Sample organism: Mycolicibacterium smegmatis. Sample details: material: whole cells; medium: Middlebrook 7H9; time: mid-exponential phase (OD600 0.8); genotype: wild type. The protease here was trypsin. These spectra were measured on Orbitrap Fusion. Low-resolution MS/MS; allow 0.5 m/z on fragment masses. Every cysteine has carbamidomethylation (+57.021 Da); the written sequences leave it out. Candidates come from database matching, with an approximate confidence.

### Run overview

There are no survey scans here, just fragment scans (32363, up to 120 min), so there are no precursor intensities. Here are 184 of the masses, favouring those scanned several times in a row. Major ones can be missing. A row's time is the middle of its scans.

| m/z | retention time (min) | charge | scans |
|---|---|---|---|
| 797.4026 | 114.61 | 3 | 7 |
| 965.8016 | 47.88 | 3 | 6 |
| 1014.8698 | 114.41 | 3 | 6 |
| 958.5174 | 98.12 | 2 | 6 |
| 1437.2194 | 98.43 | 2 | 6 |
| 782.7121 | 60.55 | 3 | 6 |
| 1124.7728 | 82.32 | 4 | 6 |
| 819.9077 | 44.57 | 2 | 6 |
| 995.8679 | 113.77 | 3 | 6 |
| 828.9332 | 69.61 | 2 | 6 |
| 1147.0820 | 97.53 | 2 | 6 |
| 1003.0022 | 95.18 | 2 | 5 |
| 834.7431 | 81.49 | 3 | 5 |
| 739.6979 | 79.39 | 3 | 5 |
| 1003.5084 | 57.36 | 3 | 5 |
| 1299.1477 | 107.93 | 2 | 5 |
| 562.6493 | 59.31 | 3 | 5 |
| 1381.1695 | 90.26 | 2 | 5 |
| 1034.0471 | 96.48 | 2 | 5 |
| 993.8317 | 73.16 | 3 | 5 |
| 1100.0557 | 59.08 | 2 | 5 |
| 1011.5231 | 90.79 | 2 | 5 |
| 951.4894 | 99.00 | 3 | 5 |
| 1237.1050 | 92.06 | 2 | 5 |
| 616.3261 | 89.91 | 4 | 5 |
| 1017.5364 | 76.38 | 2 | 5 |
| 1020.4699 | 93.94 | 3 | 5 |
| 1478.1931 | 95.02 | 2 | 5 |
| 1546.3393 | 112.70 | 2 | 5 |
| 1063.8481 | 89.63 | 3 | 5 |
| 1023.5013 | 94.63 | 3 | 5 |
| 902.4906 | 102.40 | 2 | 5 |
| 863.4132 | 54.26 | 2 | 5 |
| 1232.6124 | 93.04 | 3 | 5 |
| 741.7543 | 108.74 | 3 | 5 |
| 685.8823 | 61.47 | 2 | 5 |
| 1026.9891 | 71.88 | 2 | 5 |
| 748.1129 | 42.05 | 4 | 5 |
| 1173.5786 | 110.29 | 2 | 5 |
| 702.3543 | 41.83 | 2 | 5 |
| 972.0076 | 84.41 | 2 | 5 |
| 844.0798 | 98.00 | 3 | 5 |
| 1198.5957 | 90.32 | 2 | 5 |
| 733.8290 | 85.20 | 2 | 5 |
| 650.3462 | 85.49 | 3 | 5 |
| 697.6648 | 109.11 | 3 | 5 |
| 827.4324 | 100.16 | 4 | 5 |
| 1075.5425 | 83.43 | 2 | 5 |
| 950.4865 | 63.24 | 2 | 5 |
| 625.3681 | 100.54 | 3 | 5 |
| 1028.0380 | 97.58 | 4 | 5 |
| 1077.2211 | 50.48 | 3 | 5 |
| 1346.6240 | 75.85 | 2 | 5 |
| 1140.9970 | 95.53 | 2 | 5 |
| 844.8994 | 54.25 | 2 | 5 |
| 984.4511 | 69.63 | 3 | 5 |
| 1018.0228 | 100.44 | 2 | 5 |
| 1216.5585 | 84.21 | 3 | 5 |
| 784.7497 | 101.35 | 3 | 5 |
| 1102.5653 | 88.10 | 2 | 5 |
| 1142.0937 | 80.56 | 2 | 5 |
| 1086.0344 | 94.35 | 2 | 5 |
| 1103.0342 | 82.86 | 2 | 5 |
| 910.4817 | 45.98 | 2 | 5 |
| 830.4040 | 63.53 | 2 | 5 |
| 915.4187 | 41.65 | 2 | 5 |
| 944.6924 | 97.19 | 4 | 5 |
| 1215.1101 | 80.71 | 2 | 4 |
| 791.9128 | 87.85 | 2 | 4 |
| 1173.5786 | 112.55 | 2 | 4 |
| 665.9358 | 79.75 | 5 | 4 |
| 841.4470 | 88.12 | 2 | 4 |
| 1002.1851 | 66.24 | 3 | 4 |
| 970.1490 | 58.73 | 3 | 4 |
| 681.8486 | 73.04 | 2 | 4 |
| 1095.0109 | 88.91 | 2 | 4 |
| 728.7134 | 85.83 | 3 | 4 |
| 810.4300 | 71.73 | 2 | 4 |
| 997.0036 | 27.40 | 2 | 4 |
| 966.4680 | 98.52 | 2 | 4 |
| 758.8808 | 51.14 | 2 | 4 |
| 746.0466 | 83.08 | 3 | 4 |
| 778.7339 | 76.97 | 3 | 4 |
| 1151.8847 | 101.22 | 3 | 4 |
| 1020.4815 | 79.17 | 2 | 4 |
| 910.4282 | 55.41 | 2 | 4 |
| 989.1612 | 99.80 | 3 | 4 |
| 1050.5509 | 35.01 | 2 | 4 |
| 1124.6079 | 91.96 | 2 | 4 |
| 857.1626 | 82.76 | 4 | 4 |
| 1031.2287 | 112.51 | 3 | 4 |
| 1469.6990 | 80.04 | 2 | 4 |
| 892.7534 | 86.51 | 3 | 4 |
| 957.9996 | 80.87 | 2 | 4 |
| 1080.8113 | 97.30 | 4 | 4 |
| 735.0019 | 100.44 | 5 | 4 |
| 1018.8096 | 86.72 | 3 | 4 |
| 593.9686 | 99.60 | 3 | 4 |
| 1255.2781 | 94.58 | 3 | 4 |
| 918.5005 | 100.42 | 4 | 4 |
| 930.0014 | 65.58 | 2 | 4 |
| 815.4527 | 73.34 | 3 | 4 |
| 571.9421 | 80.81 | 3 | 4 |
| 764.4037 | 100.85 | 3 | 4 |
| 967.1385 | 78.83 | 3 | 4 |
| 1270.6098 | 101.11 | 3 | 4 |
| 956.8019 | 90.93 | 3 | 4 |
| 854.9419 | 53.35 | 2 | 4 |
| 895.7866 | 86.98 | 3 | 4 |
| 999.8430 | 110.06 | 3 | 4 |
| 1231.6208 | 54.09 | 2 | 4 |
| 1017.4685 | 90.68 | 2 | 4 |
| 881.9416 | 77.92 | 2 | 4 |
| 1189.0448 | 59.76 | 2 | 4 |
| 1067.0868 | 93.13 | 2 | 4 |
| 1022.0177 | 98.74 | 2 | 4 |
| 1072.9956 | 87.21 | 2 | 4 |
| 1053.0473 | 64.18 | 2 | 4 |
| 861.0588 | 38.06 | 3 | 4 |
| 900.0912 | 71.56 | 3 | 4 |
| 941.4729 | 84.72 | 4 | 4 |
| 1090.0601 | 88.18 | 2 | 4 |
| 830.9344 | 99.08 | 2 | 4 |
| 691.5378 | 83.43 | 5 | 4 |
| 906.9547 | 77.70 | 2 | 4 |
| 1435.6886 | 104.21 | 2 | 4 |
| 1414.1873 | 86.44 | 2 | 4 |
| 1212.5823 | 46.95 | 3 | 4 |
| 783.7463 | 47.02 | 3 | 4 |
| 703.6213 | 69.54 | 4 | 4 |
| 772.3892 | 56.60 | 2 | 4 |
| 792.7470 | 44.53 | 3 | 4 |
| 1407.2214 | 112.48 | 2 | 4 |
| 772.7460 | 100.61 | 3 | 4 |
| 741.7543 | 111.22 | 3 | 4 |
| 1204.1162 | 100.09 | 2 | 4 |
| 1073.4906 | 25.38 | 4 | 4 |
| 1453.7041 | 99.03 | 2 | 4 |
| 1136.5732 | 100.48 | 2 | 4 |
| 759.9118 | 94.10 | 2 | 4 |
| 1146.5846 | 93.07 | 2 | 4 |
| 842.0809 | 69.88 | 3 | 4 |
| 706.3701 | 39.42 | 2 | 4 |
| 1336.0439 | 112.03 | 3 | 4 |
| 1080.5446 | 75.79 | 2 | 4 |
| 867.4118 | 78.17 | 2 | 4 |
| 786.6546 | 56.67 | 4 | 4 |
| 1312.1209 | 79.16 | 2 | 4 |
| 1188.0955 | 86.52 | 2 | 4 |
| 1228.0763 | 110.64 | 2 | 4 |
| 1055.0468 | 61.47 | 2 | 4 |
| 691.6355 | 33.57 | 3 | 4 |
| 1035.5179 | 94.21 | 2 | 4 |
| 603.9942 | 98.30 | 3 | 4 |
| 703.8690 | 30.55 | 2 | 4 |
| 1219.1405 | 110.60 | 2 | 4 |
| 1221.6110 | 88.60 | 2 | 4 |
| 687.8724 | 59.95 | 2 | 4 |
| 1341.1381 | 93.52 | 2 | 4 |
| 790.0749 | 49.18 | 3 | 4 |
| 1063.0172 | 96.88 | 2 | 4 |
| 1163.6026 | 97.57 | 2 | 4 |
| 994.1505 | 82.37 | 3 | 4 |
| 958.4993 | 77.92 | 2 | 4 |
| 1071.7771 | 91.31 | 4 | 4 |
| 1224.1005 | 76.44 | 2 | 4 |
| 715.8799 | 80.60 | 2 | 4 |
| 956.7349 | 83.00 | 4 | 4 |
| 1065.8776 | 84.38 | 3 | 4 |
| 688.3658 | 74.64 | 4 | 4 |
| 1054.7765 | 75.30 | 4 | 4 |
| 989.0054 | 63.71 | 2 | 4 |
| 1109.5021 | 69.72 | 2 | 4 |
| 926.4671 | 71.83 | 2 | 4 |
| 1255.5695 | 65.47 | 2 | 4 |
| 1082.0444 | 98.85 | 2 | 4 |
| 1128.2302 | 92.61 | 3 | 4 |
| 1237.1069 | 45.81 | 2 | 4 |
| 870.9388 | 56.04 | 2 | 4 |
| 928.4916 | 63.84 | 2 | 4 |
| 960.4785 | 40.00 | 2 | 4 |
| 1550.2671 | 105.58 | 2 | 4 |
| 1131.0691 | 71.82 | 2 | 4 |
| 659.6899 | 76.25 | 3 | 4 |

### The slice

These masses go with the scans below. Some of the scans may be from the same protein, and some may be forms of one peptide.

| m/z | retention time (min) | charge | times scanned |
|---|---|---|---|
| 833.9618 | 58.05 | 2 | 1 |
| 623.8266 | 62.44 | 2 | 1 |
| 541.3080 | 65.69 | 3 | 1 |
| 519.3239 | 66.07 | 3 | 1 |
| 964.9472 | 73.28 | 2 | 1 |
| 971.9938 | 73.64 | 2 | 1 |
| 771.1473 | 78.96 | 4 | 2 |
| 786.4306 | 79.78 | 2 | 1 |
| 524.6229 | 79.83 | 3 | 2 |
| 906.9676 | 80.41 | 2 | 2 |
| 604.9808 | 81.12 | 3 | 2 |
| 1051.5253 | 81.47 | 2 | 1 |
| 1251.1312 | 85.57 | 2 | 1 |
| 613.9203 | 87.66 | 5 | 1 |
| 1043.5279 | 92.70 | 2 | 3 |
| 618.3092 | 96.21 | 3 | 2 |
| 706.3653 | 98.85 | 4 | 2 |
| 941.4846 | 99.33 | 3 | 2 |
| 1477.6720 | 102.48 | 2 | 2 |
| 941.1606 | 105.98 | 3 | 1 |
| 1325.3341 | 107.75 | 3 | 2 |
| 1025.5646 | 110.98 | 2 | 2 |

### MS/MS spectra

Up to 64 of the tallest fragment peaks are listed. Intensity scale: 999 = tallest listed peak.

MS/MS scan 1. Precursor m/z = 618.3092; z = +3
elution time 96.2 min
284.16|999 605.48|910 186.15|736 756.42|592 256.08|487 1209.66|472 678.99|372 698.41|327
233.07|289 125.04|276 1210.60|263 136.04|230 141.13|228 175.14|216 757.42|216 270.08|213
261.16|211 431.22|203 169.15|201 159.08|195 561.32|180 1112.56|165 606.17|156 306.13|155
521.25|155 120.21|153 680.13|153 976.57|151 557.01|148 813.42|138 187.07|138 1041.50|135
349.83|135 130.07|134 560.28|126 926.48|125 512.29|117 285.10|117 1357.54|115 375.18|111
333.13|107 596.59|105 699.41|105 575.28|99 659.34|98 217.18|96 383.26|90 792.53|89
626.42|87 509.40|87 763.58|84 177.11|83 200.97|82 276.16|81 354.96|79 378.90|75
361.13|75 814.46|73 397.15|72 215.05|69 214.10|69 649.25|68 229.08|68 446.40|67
Matched peaks:
  175.14 y1 +R
  375.18 y3 +TV
  561.32 y4 +W
  698.41 y5 +H
  349.83 y5(2+)
  813.42 y6 +D
  926.48 y7 +I
  1041.50 y8 +D
  1112.56 y9 +A
  557.01 y9(2+)
  1209.66 y10 +P
  605.48 y10(2+)
  678.99 y11(2+) +F
  214.10 b2 +NV
  256.08 y2-H2O
  626.42 b5-H2O
  186.15 a2
  521.25 y8(2+) or b9(2+)
  120.21 imm(F)
  159.08 imm(W)
  699.41 y5 iso1
  814.46 y6 iso1
  1210.60 y10 iso1
Proposed peptide: NVPWFPADIDHWTVR - 0.99

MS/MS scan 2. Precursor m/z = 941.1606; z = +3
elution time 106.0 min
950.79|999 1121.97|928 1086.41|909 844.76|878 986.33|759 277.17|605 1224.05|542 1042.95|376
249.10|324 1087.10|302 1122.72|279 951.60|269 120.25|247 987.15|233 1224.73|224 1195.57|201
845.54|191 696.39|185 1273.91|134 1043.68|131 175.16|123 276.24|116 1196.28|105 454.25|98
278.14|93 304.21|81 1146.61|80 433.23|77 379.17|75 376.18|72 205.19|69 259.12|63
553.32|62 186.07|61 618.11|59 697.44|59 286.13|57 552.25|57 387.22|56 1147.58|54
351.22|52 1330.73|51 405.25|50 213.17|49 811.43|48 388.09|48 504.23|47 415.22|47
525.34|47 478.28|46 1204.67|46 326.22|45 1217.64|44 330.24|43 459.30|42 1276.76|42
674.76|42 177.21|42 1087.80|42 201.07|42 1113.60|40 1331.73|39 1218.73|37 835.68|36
Matched peaks:
  175.16 y1 +R
  276.24 y2 +T
  696.39 y5 +YAW
  811.43 y6 +D
  844.76 y14(2+)
  950.79 y16(2+) +PD
  986.33 y17(2+) +A
  1042.95 y18(2+) +L
  1086.41 y19(2+) +S
  1121.97 y20(2+) +A
  1195.57 y21(2+) +F
  1224.05 y22(2+) +G
  277.17 b2 +FE
  376.18 b3 +V
  433.23 b4 +G
  1273.91 b23(2+)
  1146.61 y9-NH3
  1217.64 y10-NH3
  1330.73 y11-NH3
  415.22 b4-H2O
  249.10 a2
  405.25 a4
  120.25 imm(F)
  697.44 y5 iso1
  1147.58 y9-NH3 iso1
  1218.73 y10-NH3 iso1
  1331.73 y11-NH3 iso1
Proposed peptide: FEVGFASLAPDLQVLAPVRDYAWTR - 0.99

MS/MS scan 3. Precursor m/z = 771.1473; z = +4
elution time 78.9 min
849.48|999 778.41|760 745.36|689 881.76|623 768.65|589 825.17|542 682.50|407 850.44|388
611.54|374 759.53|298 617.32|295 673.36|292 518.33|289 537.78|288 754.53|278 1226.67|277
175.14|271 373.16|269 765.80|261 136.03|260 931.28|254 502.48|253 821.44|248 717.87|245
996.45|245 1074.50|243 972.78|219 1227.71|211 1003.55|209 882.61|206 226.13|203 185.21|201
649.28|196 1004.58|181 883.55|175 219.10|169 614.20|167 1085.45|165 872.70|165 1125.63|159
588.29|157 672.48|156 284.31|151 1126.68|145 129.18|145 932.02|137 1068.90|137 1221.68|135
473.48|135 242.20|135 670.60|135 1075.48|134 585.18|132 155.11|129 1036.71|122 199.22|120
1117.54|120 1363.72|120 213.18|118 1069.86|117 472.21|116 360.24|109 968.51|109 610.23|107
Matched peaks:
  175.14 y1 +R
  518.33 y4 +TLE
  617.32 y5 +V
  754.53 y6 +H
  996.45 y8 +LE
  1125.63 y9 +E
  1226.67 y10 +T
  1363.72 y11 +H
  682.50 y11(2+)
  768.65 y13(2+) +TA
  825.17 y14(2+) +I
  881.76 y15(2+) +L
  588.29 y15(3+)
  931.28 y16(2+) +V
  1068.90 y19(2+) +GAM[Oxidation]
  745.36 y20(3+) +P
  373.16 b3 +SRE
  649.28 b5 +IY
  778.41 b6 +E
  849.48 b7 +A
  1003.55 b9 +PG
  502.48 b9(2+)
  1074.50 b10 +A
  537.78 b10(2+)
  1221.68 b11 +M[Oxidation]
  611.54 b11(2+)
  759.53 y13-H2O(2+)
  226.13 b2-H2O
  821.44 a7
  136.03 imm(Y)
  850.44 b7 iso1
  1075.48 b10 iso1
  1227.71 y10 iso1
Proposed peptide: SREIYEAPGAM[Oxidation]VLITAHTELEHVTLER - 0.99

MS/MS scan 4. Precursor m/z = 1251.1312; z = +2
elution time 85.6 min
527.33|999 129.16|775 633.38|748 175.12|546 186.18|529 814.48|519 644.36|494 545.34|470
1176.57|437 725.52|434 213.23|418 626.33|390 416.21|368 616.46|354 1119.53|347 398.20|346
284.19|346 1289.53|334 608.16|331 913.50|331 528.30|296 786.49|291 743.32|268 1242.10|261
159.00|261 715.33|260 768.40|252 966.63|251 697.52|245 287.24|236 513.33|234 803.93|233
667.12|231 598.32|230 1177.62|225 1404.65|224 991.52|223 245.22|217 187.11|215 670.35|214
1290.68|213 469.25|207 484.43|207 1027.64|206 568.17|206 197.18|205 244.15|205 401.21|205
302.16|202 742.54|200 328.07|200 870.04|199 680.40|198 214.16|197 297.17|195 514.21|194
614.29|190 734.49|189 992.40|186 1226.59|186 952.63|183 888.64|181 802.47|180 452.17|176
Matched peaks:
  175.12 y1 +R
  633.38 y5
  991.52 y9
  1119.53 y10 +Q
  1176.57 y11 +G
  1289.53 y12 +L
  1404.65 y13 +D
  416.21 b4
  545.34 b5 +E
  644.36 b6 +V
  743.32 b7 +V
  814.48 b8 +A
  913.50 b9 +V
  398.20 b4-H2O
  527.33 b5-H2O
  626.33 b6-H2O
  966.63 b10-H2O
  715.33 a7
  786.49 a8
  1242.10 precursor-H2O(2+)
  1177.62 y11 iso1
  1290.68 y12 iso1
Proposed peptide: ETGKEVVAVAIDLGQGGEDMEVVR - 0.99

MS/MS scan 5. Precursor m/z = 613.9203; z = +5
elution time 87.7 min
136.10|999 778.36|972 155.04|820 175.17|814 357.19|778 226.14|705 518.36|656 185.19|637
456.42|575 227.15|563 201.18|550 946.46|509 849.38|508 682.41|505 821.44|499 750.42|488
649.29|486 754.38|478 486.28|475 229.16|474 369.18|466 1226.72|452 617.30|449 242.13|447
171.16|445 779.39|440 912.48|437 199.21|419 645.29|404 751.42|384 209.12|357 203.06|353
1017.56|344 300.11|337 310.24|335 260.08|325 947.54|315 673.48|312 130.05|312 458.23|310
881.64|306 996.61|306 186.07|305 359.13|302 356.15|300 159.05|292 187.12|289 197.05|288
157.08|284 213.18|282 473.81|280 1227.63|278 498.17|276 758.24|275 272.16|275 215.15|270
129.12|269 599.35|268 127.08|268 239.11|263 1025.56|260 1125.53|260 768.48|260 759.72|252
Relative to scan 3, this peptide measures about 15.99 Da lighter. Shared peaks include that scan's y1, y4, y5, y6, y9, y10, y13(2+) and y15(2+).
Matched peaks:
  175.17 y1 +R
  209.12 y3(2+) +LE
  518.36 y4 +T
  617.30 y5 +V
  754.38 y6 +H
  1125.53 y9 +ELE
  1226.72 y10 +T
  768.48 y13(2+) +TAH
  881.64 y15(2+) +LI
  486.28 b4
  649.29 b5 +Y
  778.36 b6 +E
  849.38 b7 +A
  946.46 b8 +P
  473.81 b8(2+)
  157.08 y1-H2O
  599.35 y5-H2O
  226.14 b2-H2O
  996.61 y8 or y17(2+)
  136.10 imm(Y)
  779.39 b6 iso1
  947.54 b8 iso1
  1227.63 y10 iso1
Proposed peptide: SREIYEAPGAMVLITAHTELEHVTLER - 0.99

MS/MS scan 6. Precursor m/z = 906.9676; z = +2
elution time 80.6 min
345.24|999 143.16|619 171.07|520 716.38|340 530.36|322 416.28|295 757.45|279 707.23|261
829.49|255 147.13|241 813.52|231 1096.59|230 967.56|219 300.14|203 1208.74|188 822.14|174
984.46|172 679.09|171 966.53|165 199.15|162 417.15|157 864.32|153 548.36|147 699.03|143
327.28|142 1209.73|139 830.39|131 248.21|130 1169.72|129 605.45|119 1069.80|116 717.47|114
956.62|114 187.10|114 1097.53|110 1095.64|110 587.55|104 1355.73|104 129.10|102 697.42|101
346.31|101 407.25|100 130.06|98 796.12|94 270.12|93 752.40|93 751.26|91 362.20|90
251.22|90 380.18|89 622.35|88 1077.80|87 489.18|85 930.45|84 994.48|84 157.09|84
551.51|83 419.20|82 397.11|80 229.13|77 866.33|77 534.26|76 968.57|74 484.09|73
Matched peaks:
  147.13 y1 +K
  248.21 y2 +T
  345.24 y3 +P
  416.28 y4 +A
  530.36 y5 +N
  716.38 y6 +W
  829.49 y7 +L
  1095.64 y9 +EH
  548.36 y9(2+)
  1208.74 y10 +L
  1355.73 y11 +F
  757.45 y13(2+) +TG
  822.14 y14(2+) +E
  171.07 b2 +AV
  300.14 b3 +E
  984.46 b9
  129.10 y1-H2O
  143.16 a2
  966.53 y8 or b9-H2O
  717.47 y6 iso1
  830.39 y7 iso1
  1209.73 y10 iso1
Proposed peptide: AVETGFLEHLWNAPTK - 0.99

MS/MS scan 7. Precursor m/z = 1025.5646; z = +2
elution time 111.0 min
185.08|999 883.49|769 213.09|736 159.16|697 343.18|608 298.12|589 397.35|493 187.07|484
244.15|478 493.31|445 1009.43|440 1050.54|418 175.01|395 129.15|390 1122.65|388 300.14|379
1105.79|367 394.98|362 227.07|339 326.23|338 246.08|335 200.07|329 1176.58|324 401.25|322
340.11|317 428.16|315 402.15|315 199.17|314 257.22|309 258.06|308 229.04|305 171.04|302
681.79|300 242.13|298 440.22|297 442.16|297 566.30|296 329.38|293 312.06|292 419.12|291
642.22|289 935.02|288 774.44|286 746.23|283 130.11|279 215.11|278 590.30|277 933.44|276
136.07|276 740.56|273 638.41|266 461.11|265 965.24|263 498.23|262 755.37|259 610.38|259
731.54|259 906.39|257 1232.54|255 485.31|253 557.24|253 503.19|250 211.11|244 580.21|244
Matched peaks:
  503.19 y4
  590.30 y5 +S
  774.44 y7 +AI
  1176.58 y11
  746.23 y15(2+)
  213.09 b2 +VI
  326.23 b3 +L
  397.35 b4 +A
  129.15 y1-H2O
  485.31 y4-H2O
  185.08 a2
  298.12 a3
  136.07 imm(Y)
  159.16 imm(W)
Proposed peptide: VILAYSGGLDTSVAISWIGK - 0.90

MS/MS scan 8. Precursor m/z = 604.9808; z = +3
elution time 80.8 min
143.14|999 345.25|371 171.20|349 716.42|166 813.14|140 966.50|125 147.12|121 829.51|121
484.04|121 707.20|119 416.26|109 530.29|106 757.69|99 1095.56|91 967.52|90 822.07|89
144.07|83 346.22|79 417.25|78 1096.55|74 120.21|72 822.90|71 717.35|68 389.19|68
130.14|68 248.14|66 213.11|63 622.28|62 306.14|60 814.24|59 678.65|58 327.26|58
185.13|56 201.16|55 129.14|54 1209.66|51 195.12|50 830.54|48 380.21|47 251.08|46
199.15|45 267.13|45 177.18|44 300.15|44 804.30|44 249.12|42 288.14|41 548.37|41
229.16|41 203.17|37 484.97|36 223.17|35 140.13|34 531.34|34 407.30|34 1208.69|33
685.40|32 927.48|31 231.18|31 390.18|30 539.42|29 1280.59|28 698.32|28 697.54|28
Same neutral mass as scan 6, at another charge and at about the same time. Recurring here: scan 6's y4, y5, y6, y7, y9, y10, y13(2+) and y14(2+).
Matched peaks:
  147.12 y1 +K
  248.14 y2 +T
  345.25 y3 +P
  416.26 y4 +A
  530.29 y5 +N
  716.42 y6 +W
  829.51 y7 +L
  966.50 y8 +H
  1095.56 y9 +E
  1208.69 y10 +L
  707.20 y12(2+) +GF
  757.69 y13(2+) +T
  822.07 y14(2+) +E
  171.20 b2 +AV
  300.15 b3 +E
  129.14 y1-H2O
  130.14 y1-NH3
  231.18 y2-NH3
  327.26 y3-H2O
  813.14 y14-H2O(2+)
  143.14 a2
  484.04 y8(2+) or b9-H2O(2+)
  120.21 imm(F)
  531.34 y5 iso1
  717.35 y6 iso1
  830.54 y7 iso1
  967.52 y8 iso1
  1096.55 y9 iso1
Proposed peptide: AVETGFLEHLWNAPTK - 0.99

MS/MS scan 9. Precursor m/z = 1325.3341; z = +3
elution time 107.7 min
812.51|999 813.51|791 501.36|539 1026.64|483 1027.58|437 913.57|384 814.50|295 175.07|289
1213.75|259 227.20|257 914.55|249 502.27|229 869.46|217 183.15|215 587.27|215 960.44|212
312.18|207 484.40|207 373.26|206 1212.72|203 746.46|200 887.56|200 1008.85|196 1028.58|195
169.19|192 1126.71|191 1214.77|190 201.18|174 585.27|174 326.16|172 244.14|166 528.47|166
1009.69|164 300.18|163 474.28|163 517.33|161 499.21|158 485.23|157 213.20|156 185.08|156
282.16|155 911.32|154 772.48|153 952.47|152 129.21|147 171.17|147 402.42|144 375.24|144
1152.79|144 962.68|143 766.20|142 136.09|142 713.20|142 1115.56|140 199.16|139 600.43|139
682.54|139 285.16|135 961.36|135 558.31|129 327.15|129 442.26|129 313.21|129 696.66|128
Matched peaks:
  175.07 y1 +R
  501.36 y4 +PQT
  812.51 y7 +PLT
  913.57 y8 +T
  1026.64 y9 +L
  1212.72 y11 +SV
  713.20 y13(2+) +VL
  244.14 b2 +SR
  373.26 b3 +E
  1115.56 b11
  558.31 b11(2+)
  227.20 b2-NH3
  952.47 b18-H2O(2+)
  442.26 a4
  502.27 y4 iso1
  914.55 y8 iso1
Proposed peptide: SREPGTSEDGVQFVDTDTLLAESDVLSVLTPLTPQTR - 0.90

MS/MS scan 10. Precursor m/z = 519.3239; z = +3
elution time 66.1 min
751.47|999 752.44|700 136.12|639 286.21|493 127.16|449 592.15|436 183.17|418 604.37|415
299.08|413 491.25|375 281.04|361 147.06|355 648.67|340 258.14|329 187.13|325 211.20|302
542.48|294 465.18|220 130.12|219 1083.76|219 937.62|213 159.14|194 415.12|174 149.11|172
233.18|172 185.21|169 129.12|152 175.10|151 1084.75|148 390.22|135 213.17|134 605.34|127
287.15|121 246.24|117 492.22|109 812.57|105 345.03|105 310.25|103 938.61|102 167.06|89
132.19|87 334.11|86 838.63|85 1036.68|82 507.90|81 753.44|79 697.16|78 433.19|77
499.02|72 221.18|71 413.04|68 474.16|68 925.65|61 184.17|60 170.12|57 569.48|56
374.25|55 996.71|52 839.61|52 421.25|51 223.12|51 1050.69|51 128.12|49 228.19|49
Matched peaks:
  147.06 y1 +K
  246.24 y2 +V
  569.48 y5 +PLI
  812.57 y7 +SR
  925.65 y8 +I
  996.71 y9 +A
  499.02 y9(2+)
  1083.76 y10 +S
  542.48 y10(2+)
  592.15 y11(2+) +V
  648.67 y12(2+) +L
  465.18 y13(3+) +P
  374.25 b3 +YPL
  129.12 y1-H2O
  130.12 y1-NH3
  228.19 y2-H2O
  233.18 a2
  136.12 imm(Y)
Proposed peptide: YPLVSAISRPLIVK - 0.99

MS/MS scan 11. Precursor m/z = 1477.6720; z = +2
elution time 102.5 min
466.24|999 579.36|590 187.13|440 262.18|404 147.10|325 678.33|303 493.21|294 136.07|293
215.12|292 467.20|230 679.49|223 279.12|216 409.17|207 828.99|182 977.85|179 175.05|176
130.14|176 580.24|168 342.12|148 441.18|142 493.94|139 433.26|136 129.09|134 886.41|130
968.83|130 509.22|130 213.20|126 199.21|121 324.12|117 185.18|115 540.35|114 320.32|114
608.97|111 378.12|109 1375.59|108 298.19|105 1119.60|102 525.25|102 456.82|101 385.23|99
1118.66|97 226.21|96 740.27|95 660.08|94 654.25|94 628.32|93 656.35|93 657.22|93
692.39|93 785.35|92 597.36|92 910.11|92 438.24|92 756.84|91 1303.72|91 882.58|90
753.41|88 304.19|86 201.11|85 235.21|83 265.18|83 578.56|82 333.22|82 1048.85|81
Matched peaks:
  147.10 y1 +K
  262.18 y2 +D
  409.17 y3 +F
  466.24 y4 +G
  579.36 y5 +I
  678.33 y6 +V
  1118.66 y10
  828.99 y14(2+)
  215.12 b2 +DV
  378.12 b3 +Y
  493.21 b4 +D
  656.35 b5 +Y
  886.41 b7 +TE
  129.09 y1-H2O
  130.14 y1-NH3
  187.13 a2
  628.32 a5
  136.07 imm(Y)
  467.20 y4 iso1
  580.24 y5 iso1
Proposed peptide: DVYDYTEDPTVHWNTPDEVVIGFDK - 0.99

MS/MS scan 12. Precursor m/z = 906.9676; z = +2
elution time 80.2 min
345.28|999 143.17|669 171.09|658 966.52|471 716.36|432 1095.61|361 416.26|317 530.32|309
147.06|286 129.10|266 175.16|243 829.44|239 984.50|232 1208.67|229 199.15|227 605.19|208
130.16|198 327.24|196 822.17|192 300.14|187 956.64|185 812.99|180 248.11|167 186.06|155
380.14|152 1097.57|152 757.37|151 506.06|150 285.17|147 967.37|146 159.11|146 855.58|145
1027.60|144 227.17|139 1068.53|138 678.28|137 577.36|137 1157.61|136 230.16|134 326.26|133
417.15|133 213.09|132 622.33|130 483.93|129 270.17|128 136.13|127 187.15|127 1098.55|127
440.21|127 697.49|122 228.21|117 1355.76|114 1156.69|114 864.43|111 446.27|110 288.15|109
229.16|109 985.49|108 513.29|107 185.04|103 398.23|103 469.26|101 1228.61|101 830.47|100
Same precursor as scan 6 and at about the same time. Shared peaks include that scan's y5, y6, y7, y9, y10, y11, y13(2+) and y14(2+).
Matched peaks:
  147.06 y1 +K
  248.11 y2 +T
  345.28 y3 +P
  416.26 y4 +A
  530.32 y5 +N
  716.36 y6 +W
  829.44 y7 +L
  966.52 y8 +H
  1095.61 y9 +E
  1208.67 y10 +L
  1355.76 y11 +F
  757.37 y13(2+) +TG
  822.17 y14(2+) +E
  171.09 b2 +AV
  300.14 b3 +E
  605.19 b6 +TGF
  984.50 b9 +LEH
  1097.57 b10 +L
  129.10 y1-H2O
  230.16 y2-H2O
  327.24 y3-H2O
  398.23 y4-H2O
  513.29 y5-NH3
  440.21 b5-H2O
  143.17 a2
  577.36 a6
  483.93 y8(2+) or b9-H2O(2+)
  159.11 imm(W)
  830.47 y7 iso1
  967.37 y8 iso1
  985.49 b9 iso1
  1098.55 b10 iso1
Proposed peptide: AVETGFLEHLWNAPTK - 0.99

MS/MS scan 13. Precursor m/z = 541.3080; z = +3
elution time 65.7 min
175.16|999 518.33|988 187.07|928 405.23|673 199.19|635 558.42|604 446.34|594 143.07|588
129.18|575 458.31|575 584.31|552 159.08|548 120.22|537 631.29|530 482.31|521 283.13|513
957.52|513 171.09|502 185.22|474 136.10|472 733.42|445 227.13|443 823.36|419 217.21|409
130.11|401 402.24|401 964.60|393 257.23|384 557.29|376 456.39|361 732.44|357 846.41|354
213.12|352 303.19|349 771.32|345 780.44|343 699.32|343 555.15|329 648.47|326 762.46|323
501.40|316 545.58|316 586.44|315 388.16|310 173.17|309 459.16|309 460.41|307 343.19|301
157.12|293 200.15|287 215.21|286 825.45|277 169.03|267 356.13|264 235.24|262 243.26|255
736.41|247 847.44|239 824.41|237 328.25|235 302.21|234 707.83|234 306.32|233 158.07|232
Matched peaks:
  175.16 y1 +R
  306.32 y2 +M
  405.23 y3 +V
  518.33 y4 +L
  631.29 y5 +L
  732.44 y6 +T
  446.34 b4
  762.46 b8
  157.12 y1-H2O
  169.03 b2-NH3
  243.26 b5-H2O(2+)
  120.22 imm(F)
Proposed peptide: KGFIGTSAQTLLVMR - 0.99

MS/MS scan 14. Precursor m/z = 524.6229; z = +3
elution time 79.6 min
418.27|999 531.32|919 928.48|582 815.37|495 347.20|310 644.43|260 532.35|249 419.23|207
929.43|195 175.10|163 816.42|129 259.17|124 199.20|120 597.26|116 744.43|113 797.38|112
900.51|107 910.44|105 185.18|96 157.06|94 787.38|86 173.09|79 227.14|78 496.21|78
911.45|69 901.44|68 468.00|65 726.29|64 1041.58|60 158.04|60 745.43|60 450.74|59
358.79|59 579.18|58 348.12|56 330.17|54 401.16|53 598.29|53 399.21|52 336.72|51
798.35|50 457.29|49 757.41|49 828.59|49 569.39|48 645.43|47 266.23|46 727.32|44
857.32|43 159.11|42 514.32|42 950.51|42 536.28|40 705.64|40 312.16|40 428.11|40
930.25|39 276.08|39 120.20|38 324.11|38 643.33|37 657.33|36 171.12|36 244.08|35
Matched peaks:
  175.10 y1 +R
  276.08 y2 +T
  347.20 y3 +A
  418.27 y4 +A
  531.32 y5 +L
  266.23 y5(2+)
  644.43 y6 +I
  757.41 y7 +L
  828.59 y8 +A
  173.09 b2 +AT
  244.08 b3 +A
  496.21 b5 +DH
  597.26 b6 +T
  744.43 b7 +F
  815.37 b8 +A
  928.48 b9 +L
  1041.58 b10 +I
  157.06 y1-H2O
  259.17 y2-NH3
  330.17 y3-NH3
  514.32 y5-NH3
  726.29 b7-H2O
  797.38 b8-H2O
  910.44 b9-H2O
  787.38 a8
  900.51 a9
  120.20 imm(F)
  419.23 y4 iso1
  532.35 y5 iso1
  598.29 b6 iso1
  645.43 y6 iso1
  745.43 b7 iso1
  798.35 b8-H2O iso1
  816.42 b8 iso1
  911.45 b9-H2O iso1
  929.43 b9 iso1
Proposed peptide: ATADHTFALILAATR - 0.99

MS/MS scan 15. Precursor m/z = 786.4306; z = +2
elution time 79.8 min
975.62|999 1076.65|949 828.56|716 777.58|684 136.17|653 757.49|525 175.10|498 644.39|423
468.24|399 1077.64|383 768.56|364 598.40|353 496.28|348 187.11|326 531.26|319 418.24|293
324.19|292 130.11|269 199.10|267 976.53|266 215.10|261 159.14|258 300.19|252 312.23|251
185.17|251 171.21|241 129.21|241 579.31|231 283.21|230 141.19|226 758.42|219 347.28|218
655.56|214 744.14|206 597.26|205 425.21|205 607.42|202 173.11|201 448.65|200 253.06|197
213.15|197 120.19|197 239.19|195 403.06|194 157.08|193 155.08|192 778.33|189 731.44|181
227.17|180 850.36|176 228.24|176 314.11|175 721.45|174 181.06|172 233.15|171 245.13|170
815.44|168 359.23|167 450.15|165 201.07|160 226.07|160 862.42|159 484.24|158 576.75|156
Same neutral mass as scan 14, in a different charge state and at about the same time. The peaks in common include scan 14's b8, y1, y3, y4, y5, y6, y7 and y8.
Matched peaks:
  175.10 y1 +R
  347.28 y3 +AT
  418.24 y4 +A
  531.26 y5 +L
  644.39 y6 +I
  757.49 y7 +L
  828.56 y8 +A
  975.62 y9 +F
  1076.65 y10 +T
  607.42 y11(2+) +H
  173.11 b2 +AT
  359.23 b4 +AD
  496.28 b5 +H
  597.26 b6 +T
  815.44 b8 +FA
  157.08 y1-H2O
  155.08 b2-H2O
  226.07 b3-H2O
  579.31 b6-H2O
  468.24 a5
  777.58 precursor-H2O(2+)
  120.19 imm(F)
  758.42 y7 iso1
  976.53 y9 iso1
  1077.64 y10 iso1
Proposed peptide: ATADHTFALILAATR - 0.99

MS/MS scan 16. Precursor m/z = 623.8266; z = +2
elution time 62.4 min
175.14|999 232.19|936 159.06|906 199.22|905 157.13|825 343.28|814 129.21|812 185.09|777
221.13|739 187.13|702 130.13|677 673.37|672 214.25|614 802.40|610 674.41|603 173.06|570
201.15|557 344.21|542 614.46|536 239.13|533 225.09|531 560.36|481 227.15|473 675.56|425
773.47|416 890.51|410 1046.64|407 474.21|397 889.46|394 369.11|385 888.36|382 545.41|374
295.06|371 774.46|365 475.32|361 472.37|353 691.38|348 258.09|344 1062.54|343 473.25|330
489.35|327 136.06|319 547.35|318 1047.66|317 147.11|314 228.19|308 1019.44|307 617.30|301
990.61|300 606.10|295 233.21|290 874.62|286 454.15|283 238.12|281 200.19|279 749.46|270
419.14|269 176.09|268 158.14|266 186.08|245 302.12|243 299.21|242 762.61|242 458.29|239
Matched peaks:
  175.14 y1 +R
  489.35 y5
  560.36 y6 +A
  691.38 y7 +M
  1062.54 y10 +EEL
  185.09 b2 +AI
  458.29 y9-H2O(2+)
  157.13 a2 or y1-H2O
Proposed peptide: AIEELMAGSGLR - 0.90

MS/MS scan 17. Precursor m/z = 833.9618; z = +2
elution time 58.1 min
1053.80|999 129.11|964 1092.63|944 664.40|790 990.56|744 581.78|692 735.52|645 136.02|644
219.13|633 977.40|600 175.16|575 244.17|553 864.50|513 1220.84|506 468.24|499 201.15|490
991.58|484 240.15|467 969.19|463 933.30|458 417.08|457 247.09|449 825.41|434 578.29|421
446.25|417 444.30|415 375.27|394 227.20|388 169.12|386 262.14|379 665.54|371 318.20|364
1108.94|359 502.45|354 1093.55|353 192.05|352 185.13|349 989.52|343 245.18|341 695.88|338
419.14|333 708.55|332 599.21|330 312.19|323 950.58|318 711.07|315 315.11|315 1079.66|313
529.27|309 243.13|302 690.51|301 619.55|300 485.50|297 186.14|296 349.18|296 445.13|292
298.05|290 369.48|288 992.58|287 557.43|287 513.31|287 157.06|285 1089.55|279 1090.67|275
Matched peaks:
  175.16 y1 +R
  468.24 y4 +PVP
  664.40 y6 +PV
  735.52 y7 +A
  864.50 y8 +E
  977.40 y9 +L
  1092.63 y10 +D
  1220.84 y11 +K
  711.07 y13(2+) +AE
  247.09 b2 +VF
  318.20 b3 +A
  690.51 b6 +EKD
  157.06 y1-H2O
  557.43 b5-H2O
  219.13 a2
  665.54 y6 iso1
  1093.55 y10 iso1
Proposed peptide: VFAEKDLEAPVPVPR - 0.99

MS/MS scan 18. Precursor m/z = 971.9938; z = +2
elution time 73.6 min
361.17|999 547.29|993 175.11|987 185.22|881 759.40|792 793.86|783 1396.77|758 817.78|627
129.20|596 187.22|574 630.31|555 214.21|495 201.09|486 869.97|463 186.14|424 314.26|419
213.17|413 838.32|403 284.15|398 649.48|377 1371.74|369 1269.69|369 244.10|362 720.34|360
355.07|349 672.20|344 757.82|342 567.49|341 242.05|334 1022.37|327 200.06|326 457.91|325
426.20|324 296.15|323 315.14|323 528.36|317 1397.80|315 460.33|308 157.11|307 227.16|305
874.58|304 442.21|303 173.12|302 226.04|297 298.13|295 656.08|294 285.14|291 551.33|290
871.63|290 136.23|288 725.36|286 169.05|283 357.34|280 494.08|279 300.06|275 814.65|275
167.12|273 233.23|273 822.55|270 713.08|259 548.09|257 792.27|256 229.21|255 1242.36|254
Matched peaks:
  175.11 y1 +R
  361.17 y2 +W
  547.29 y4 +GE
  759.40 y6 +PD
  630.31 y11(2+)
  201.09 b2 +IS
  314.26 b3 +L
  1396.77 b14
  157.11 y1-H2O
  296.15 b3-H2O
  173.12 a2
  357.34 a4
  548.09 y4 iso1
  1397.80 b14 iso1
Proposed peptide: ISLAVAEMAAARPDGEWR - 0.90

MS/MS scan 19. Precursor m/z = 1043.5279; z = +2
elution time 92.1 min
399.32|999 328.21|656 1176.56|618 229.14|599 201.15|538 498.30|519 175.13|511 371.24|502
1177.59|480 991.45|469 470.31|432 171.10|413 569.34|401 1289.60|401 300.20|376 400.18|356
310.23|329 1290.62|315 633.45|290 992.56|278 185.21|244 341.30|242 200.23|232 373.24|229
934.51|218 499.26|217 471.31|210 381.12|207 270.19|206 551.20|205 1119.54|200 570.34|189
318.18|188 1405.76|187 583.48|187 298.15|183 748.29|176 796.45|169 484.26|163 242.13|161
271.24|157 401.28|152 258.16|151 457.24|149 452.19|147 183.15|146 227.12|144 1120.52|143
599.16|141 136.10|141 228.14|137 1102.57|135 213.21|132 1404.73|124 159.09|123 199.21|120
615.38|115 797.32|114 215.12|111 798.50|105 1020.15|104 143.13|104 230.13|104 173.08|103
Relative to scan 4, this peptide measures about 415.21 Da lighter. Recurring here: that scan's y1, y5, y9, y10, y11, y12 and y13. Moved by the same mass: scan 4's b6 to 229.14 (b2 here), b7 to 328.21 (b3 here), b8 to 399.32 (b4 here), b9 to 498.30 (b5 here).
Matched peaks:
  175.13 y1 +R
  373.24 y3 +VV
  633.45 y5 +ME
  748.29 y6 +D
  934.51 y8 +GE
  991.45 y9 +G
  1119.54 y10 +Q
  1176.56 y11 +G
  1289.60 y12 +L
  1404.73 y13 +D
  229.14 b2 +EV
  328.21 b3 +V
  399.32 b4 +A
  498.30 b5 +V
  569.34 b6 +A
  484.26 y4-H2O
  615.38 y5-H2O
  310.23 b3-H2O
  201.15 a2
  300.20 a3
  371.24 a4
  470.31 a5
  400.18 b4 iso1
  499.26 b5 iso1
  570.34 b6 iso1
  992.56 y9 iso1
  1120.52 y10 iso1
  1177.59 y11 iso1
  1290.62 y12 iso1
Proposed peptide: EVVAVAIDLGQGGEDMEVVR - 0.99

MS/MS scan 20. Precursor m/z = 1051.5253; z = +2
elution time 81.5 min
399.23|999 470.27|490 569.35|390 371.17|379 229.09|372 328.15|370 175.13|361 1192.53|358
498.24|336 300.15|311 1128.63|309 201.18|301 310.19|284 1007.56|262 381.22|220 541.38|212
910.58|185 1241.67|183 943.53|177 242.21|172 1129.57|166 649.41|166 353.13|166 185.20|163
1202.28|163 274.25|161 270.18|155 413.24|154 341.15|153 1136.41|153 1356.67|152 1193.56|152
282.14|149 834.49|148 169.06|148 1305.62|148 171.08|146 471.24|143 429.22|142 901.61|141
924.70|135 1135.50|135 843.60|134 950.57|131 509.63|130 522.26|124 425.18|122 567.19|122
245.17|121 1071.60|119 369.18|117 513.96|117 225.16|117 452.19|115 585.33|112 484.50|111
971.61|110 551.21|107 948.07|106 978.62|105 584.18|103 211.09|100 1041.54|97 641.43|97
Compared with scan 19, this peptide measures about 15.99 Da heavier. Recurring here: scan 19's b2, b3, b4, b5, b6 and y1. Shifted by that mass: that scan's y5 to 649.41, y9 to 1007.56, y10 to 1135.50, y11 to 1192.53, y12 to 1305.62.
Matched peaks:
  175.13 y1 +R
  274.25 y2 +V
  649.41 y5 +M[Oxidation]EV
  1007.56 y9
  1135.50 y10 +Q
  1192.53 y11 +G
  1305.62 y12 +L
  229.09 b2 +EV
  328.15 b3 +V
  399.23 b4 +A
  498.24 b5 +V
  569.35 b6 +A
  910.58 b9 +IDL
  211.09 b2-H2O
  310.19 b3-H2O
  381.22 b4-H2O
  201.18 a2
  300.15 a3
  371.17 a4
  470.27 a5
  541.38 a6
  1193.56 y11 iso1
Proposed peptide: EVVAVAIDLGQGGEDM[Oxidation]EVVR - 0.99

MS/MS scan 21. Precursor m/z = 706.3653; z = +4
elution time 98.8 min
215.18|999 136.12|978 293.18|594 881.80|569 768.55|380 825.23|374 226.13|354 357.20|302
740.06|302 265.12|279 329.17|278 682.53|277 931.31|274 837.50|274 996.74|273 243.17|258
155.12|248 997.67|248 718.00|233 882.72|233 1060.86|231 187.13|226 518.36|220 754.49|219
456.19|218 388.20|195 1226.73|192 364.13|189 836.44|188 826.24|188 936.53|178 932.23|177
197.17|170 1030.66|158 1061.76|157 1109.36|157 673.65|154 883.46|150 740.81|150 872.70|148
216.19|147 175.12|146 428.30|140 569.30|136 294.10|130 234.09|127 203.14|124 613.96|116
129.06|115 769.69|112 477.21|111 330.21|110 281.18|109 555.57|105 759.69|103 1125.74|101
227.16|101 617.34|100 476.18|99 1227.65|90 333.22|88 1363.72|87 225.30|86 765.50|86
Against scan 5, the neutral mass is about 243.13 Da lighter. The peaks in common include that scan's y1, y4, y5, y6, y9, y10, y13(2+) and y15(2+). Shifted by that mass: that scan's b4 to 243.17 (b2 here).
Matched peaks:
  175.12 y1 +R
  518.36 y4 +TLE
  617.34 y5 +V
  754.49 y6 +H
  883.46 y7 +E
  1125.74 y9 +EL
  1226.73 y10 +T
  613.96 y10(2+)
  1363.72 y11 +H
  718.00 y12(2+) +A
  768.55 y13(2+) +T
  825.23 y14(2+) +I
  881.80 y15(2+) +L
  931.31 y16(2+) +V
  1060.86 y19(2+) +GAM
  1109.36 y20(2+) +P
  740.06 y20(3+)
  243.17 b2 +EI
  872.70 y15-H2O(2+)
  388.20 b3-H2O
  215.18 a2
  682.53 y11(2+) or y18-H2O(3+)
  996.74 y8 or y17(2+)
  136.12 imm(Y)
  1227.65 y10 iso1
Proposed peptide: EIYEAPGAMVLITAHTELEHVTLER - 0.99

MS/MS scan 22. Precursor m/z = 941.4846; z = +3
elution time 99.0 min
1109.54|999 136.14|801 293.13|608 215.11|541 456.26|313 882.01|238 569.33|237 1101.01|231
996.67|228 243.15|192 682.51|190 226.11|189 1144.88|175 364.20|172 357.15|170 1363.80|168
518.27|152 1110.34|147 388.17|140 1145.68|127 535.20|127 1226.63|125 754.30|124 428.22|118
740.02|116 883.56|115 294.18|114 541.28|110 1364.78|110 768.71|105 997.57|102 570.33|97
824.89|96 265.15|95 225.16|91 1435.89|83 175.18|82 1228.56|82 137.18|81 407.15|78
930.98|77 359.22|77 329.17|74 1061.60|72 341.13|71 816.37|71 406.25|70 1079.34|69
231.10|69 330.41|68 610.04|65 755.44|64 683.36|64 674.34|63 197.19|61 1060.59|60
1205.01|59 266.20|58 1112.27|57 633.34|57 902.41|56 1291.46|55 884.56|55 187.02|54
Same neutral mass as scan 21, in a different charge state and at about the same time. Shared peaks include scan 21's y10, y11, y13(2+), y14(2+), y16(2+), y19(2+), y20(2+) and y20(3+).
Matched peaks:
  175.18 y1 +R
  518.27 y4 +TLE
  754.30 y6 +HV
  1226.63 y10
  1363.80 y11 +H
  768.71 y13(2+) +TA
  824.89 y14(2+) +I
  930.98 y16(2+) +VL
  1060.59 y19(2+) +GAM
  1109.54 y20(2+) +P
  740.02 y20(3+)
  1144.88 y21(2+) +A
  243.15 b2 +EI
  406.25 b3 +Y
  535.20 b4 +E
  1061.60 b10
  225.16 b2-H2O
  226.11 b2-NH3
  388.17 b3-H2O
  215.11 a2
  682.51 y11(2+) or y18-H2O(3+)
  883.56 y7 or b24(3+)
  996.67 y17(2+) or y8
  136.14 imm(Y)
  755.44 y6 iso1
  1364.78 y11 iso1
Proposed peptide: EIYEAPGAMVLITAHTELEHVTLER - 0.99

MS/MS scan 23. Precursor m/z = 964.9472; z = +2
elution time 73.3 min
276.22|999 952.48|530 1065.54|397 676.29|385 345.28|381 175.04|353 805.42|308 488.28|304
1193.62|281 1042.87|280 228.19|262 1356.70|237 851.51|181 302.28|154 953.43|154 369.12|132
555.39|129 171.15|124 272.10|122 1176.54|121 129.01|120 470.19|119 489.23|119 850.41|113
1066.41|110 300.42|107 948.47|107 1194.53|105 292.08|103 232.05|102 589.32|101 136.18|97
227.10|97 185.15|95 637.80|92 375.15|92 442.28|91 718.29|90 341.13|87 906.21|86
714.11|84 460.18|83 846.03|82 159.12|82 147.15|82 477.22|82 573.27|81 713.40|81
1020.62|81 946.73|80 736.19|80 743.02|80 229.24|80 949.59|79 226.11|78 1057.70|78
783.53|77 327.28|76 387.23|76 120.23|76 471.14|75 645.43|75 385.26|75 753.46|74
Matched peaks:
  175.04 y1 +R
  276.22 y2 +T
  488.28 y4 +PD
  589.32 y5 +T
  676.29 y6 +S
  805.42 y7 +E
  952.48 y8 +F
  477.22 y8(2+)
  1065.54 y9 +L
  1193.62 y10 +Q
  1356.70 y11 +Y
  171.15 b2 +LG
  272.10 b3 +T
  387.23 b4 +D
  573.27 b6 +GE
  470.19 y4-H2O
  1176.54 y10-NH3
  369.12 b4-H2O
  555.39 b6-H2O
  718.29 b7-H2O
  120.23 imm(F)
  136.18 imm(Y)
  489.23 y4 iso1
  953.43 y8 iso1
  1066.41 y9 iso1
  1194.53 y10 iso1
Proposed peptide: LGTDGEYQLFESTPDTR - 0.99

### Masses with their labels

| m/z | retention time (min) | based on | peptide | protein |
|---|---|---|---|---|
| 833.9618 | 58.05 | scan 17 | VFAEKDLEAPVPVPR | DinB superfamily protein (I7G3P2) |
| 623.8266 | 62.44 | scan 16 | AIEELMAGSGLR | Thioesterase (I7G3W4) |
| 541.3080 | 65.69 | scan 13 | KGFIGTSAQTLLVMR | Thioesterase (I7G3W4) |
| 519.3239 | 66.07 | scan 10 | YPLVSAISRPLIVK | argG |
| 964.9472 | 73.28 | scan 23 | LGTDGEYQLFESTPDTR | Thioesterase (I7G3W4) |
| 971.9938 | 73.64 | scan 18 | ISLAVAEMAAARPDGEWR | Thioesterase (I7G3W4) |
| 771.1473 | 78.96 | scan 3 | SREIYEAPGAM[Oxidation]VLITAHTELEHVTLER | argG |
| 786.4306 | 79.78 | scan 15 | ATADHTFALILAATR | D-isomer specific 2-hydroxyacid dehydrogenase NAD-binding protein (I7G083) |
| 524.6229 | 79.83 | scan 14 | ATADHTFALILAATR | D-isomer specific 2-hydroxyacid dehydrogenase NAD-binding protein (I7G083) |
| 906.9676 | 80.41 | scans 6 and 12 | AVETGFLEHLWNAPTK | argG |
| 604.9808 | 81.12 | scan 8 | AVETGFLEHLWNAPTK | argG |
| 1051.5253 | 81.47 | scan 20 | EVVAVAIDLGQGGEDM[Oxidation]EVVR | argG |
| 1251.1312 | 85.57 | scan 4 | ETGKEVVAVAIDLGQGGEDMEVVR | argG |
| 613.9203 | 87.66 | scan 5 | SREIYEAPGAMVLITAHTELEHVTLER | argG |
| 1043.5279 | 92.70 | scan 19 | EVVAVAIDLGQGGEDMEVVR | argG |
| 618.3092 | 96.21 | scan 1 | NVPWFPADIDHWTVR | DinB superfamily protein (I7G3P2) |
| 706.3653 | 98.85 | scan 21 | EIYEAPGAMVLITAHTELEHVTLER | argG |
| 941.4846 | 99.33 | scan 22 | EIYEAPGAMVLITAHTELEHVTLER | argG |
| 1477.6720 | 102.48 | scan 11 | DVYDYTEDPTVHWNTPDEVVIGFDK | argG |
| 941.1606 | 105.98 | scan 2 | FEVGFASLAPDLQVLAPVRDYAWTR | argG |
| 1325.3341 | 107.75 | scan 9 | SREPGTSEDGVQFVDTDTLLAESDVLSVLTPLTPQTR | D-isomer specific 2-hydroxyacid dehydrogenase NAD-binding protein (I7G083) |
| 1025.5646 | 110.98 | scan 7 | VILAYSGGLDTSVAISWIGK | argG |

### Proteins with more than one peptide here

- Scans 1 and 17: 2 peptides of DinB superfamily protein (MSMEI_1318, I7G3P2). These scans cover residues 133-162 of its 219 residues.
- Scans 2, 3, 4, 5, 6, 7, 8, 10, 11, 12, 19, 20, 21 and 22: 9 peptides of Argininosuccinate synthase (argG, A0QYS6). These scans cover residues 5-48, 87-100, 128-152, 184-224 and 268-294 of its 399 residues.
- Scans 9, 14 and 15: 2 peptides of D-isomer specific 2-hydroxyacid dehydrogenase NAD-binding protein (MSMEI_2469, I7G083). These scans cover residues 102-116 and 178-214 of its 317 residues.
- Scans 13, 16, 18 and 23: 4 peptides of Thioesterase (MSMEI_3819, I7G3W4). These scans cover residues 9-25, 45-56, 86-103 and 249-263 of its 265 residues.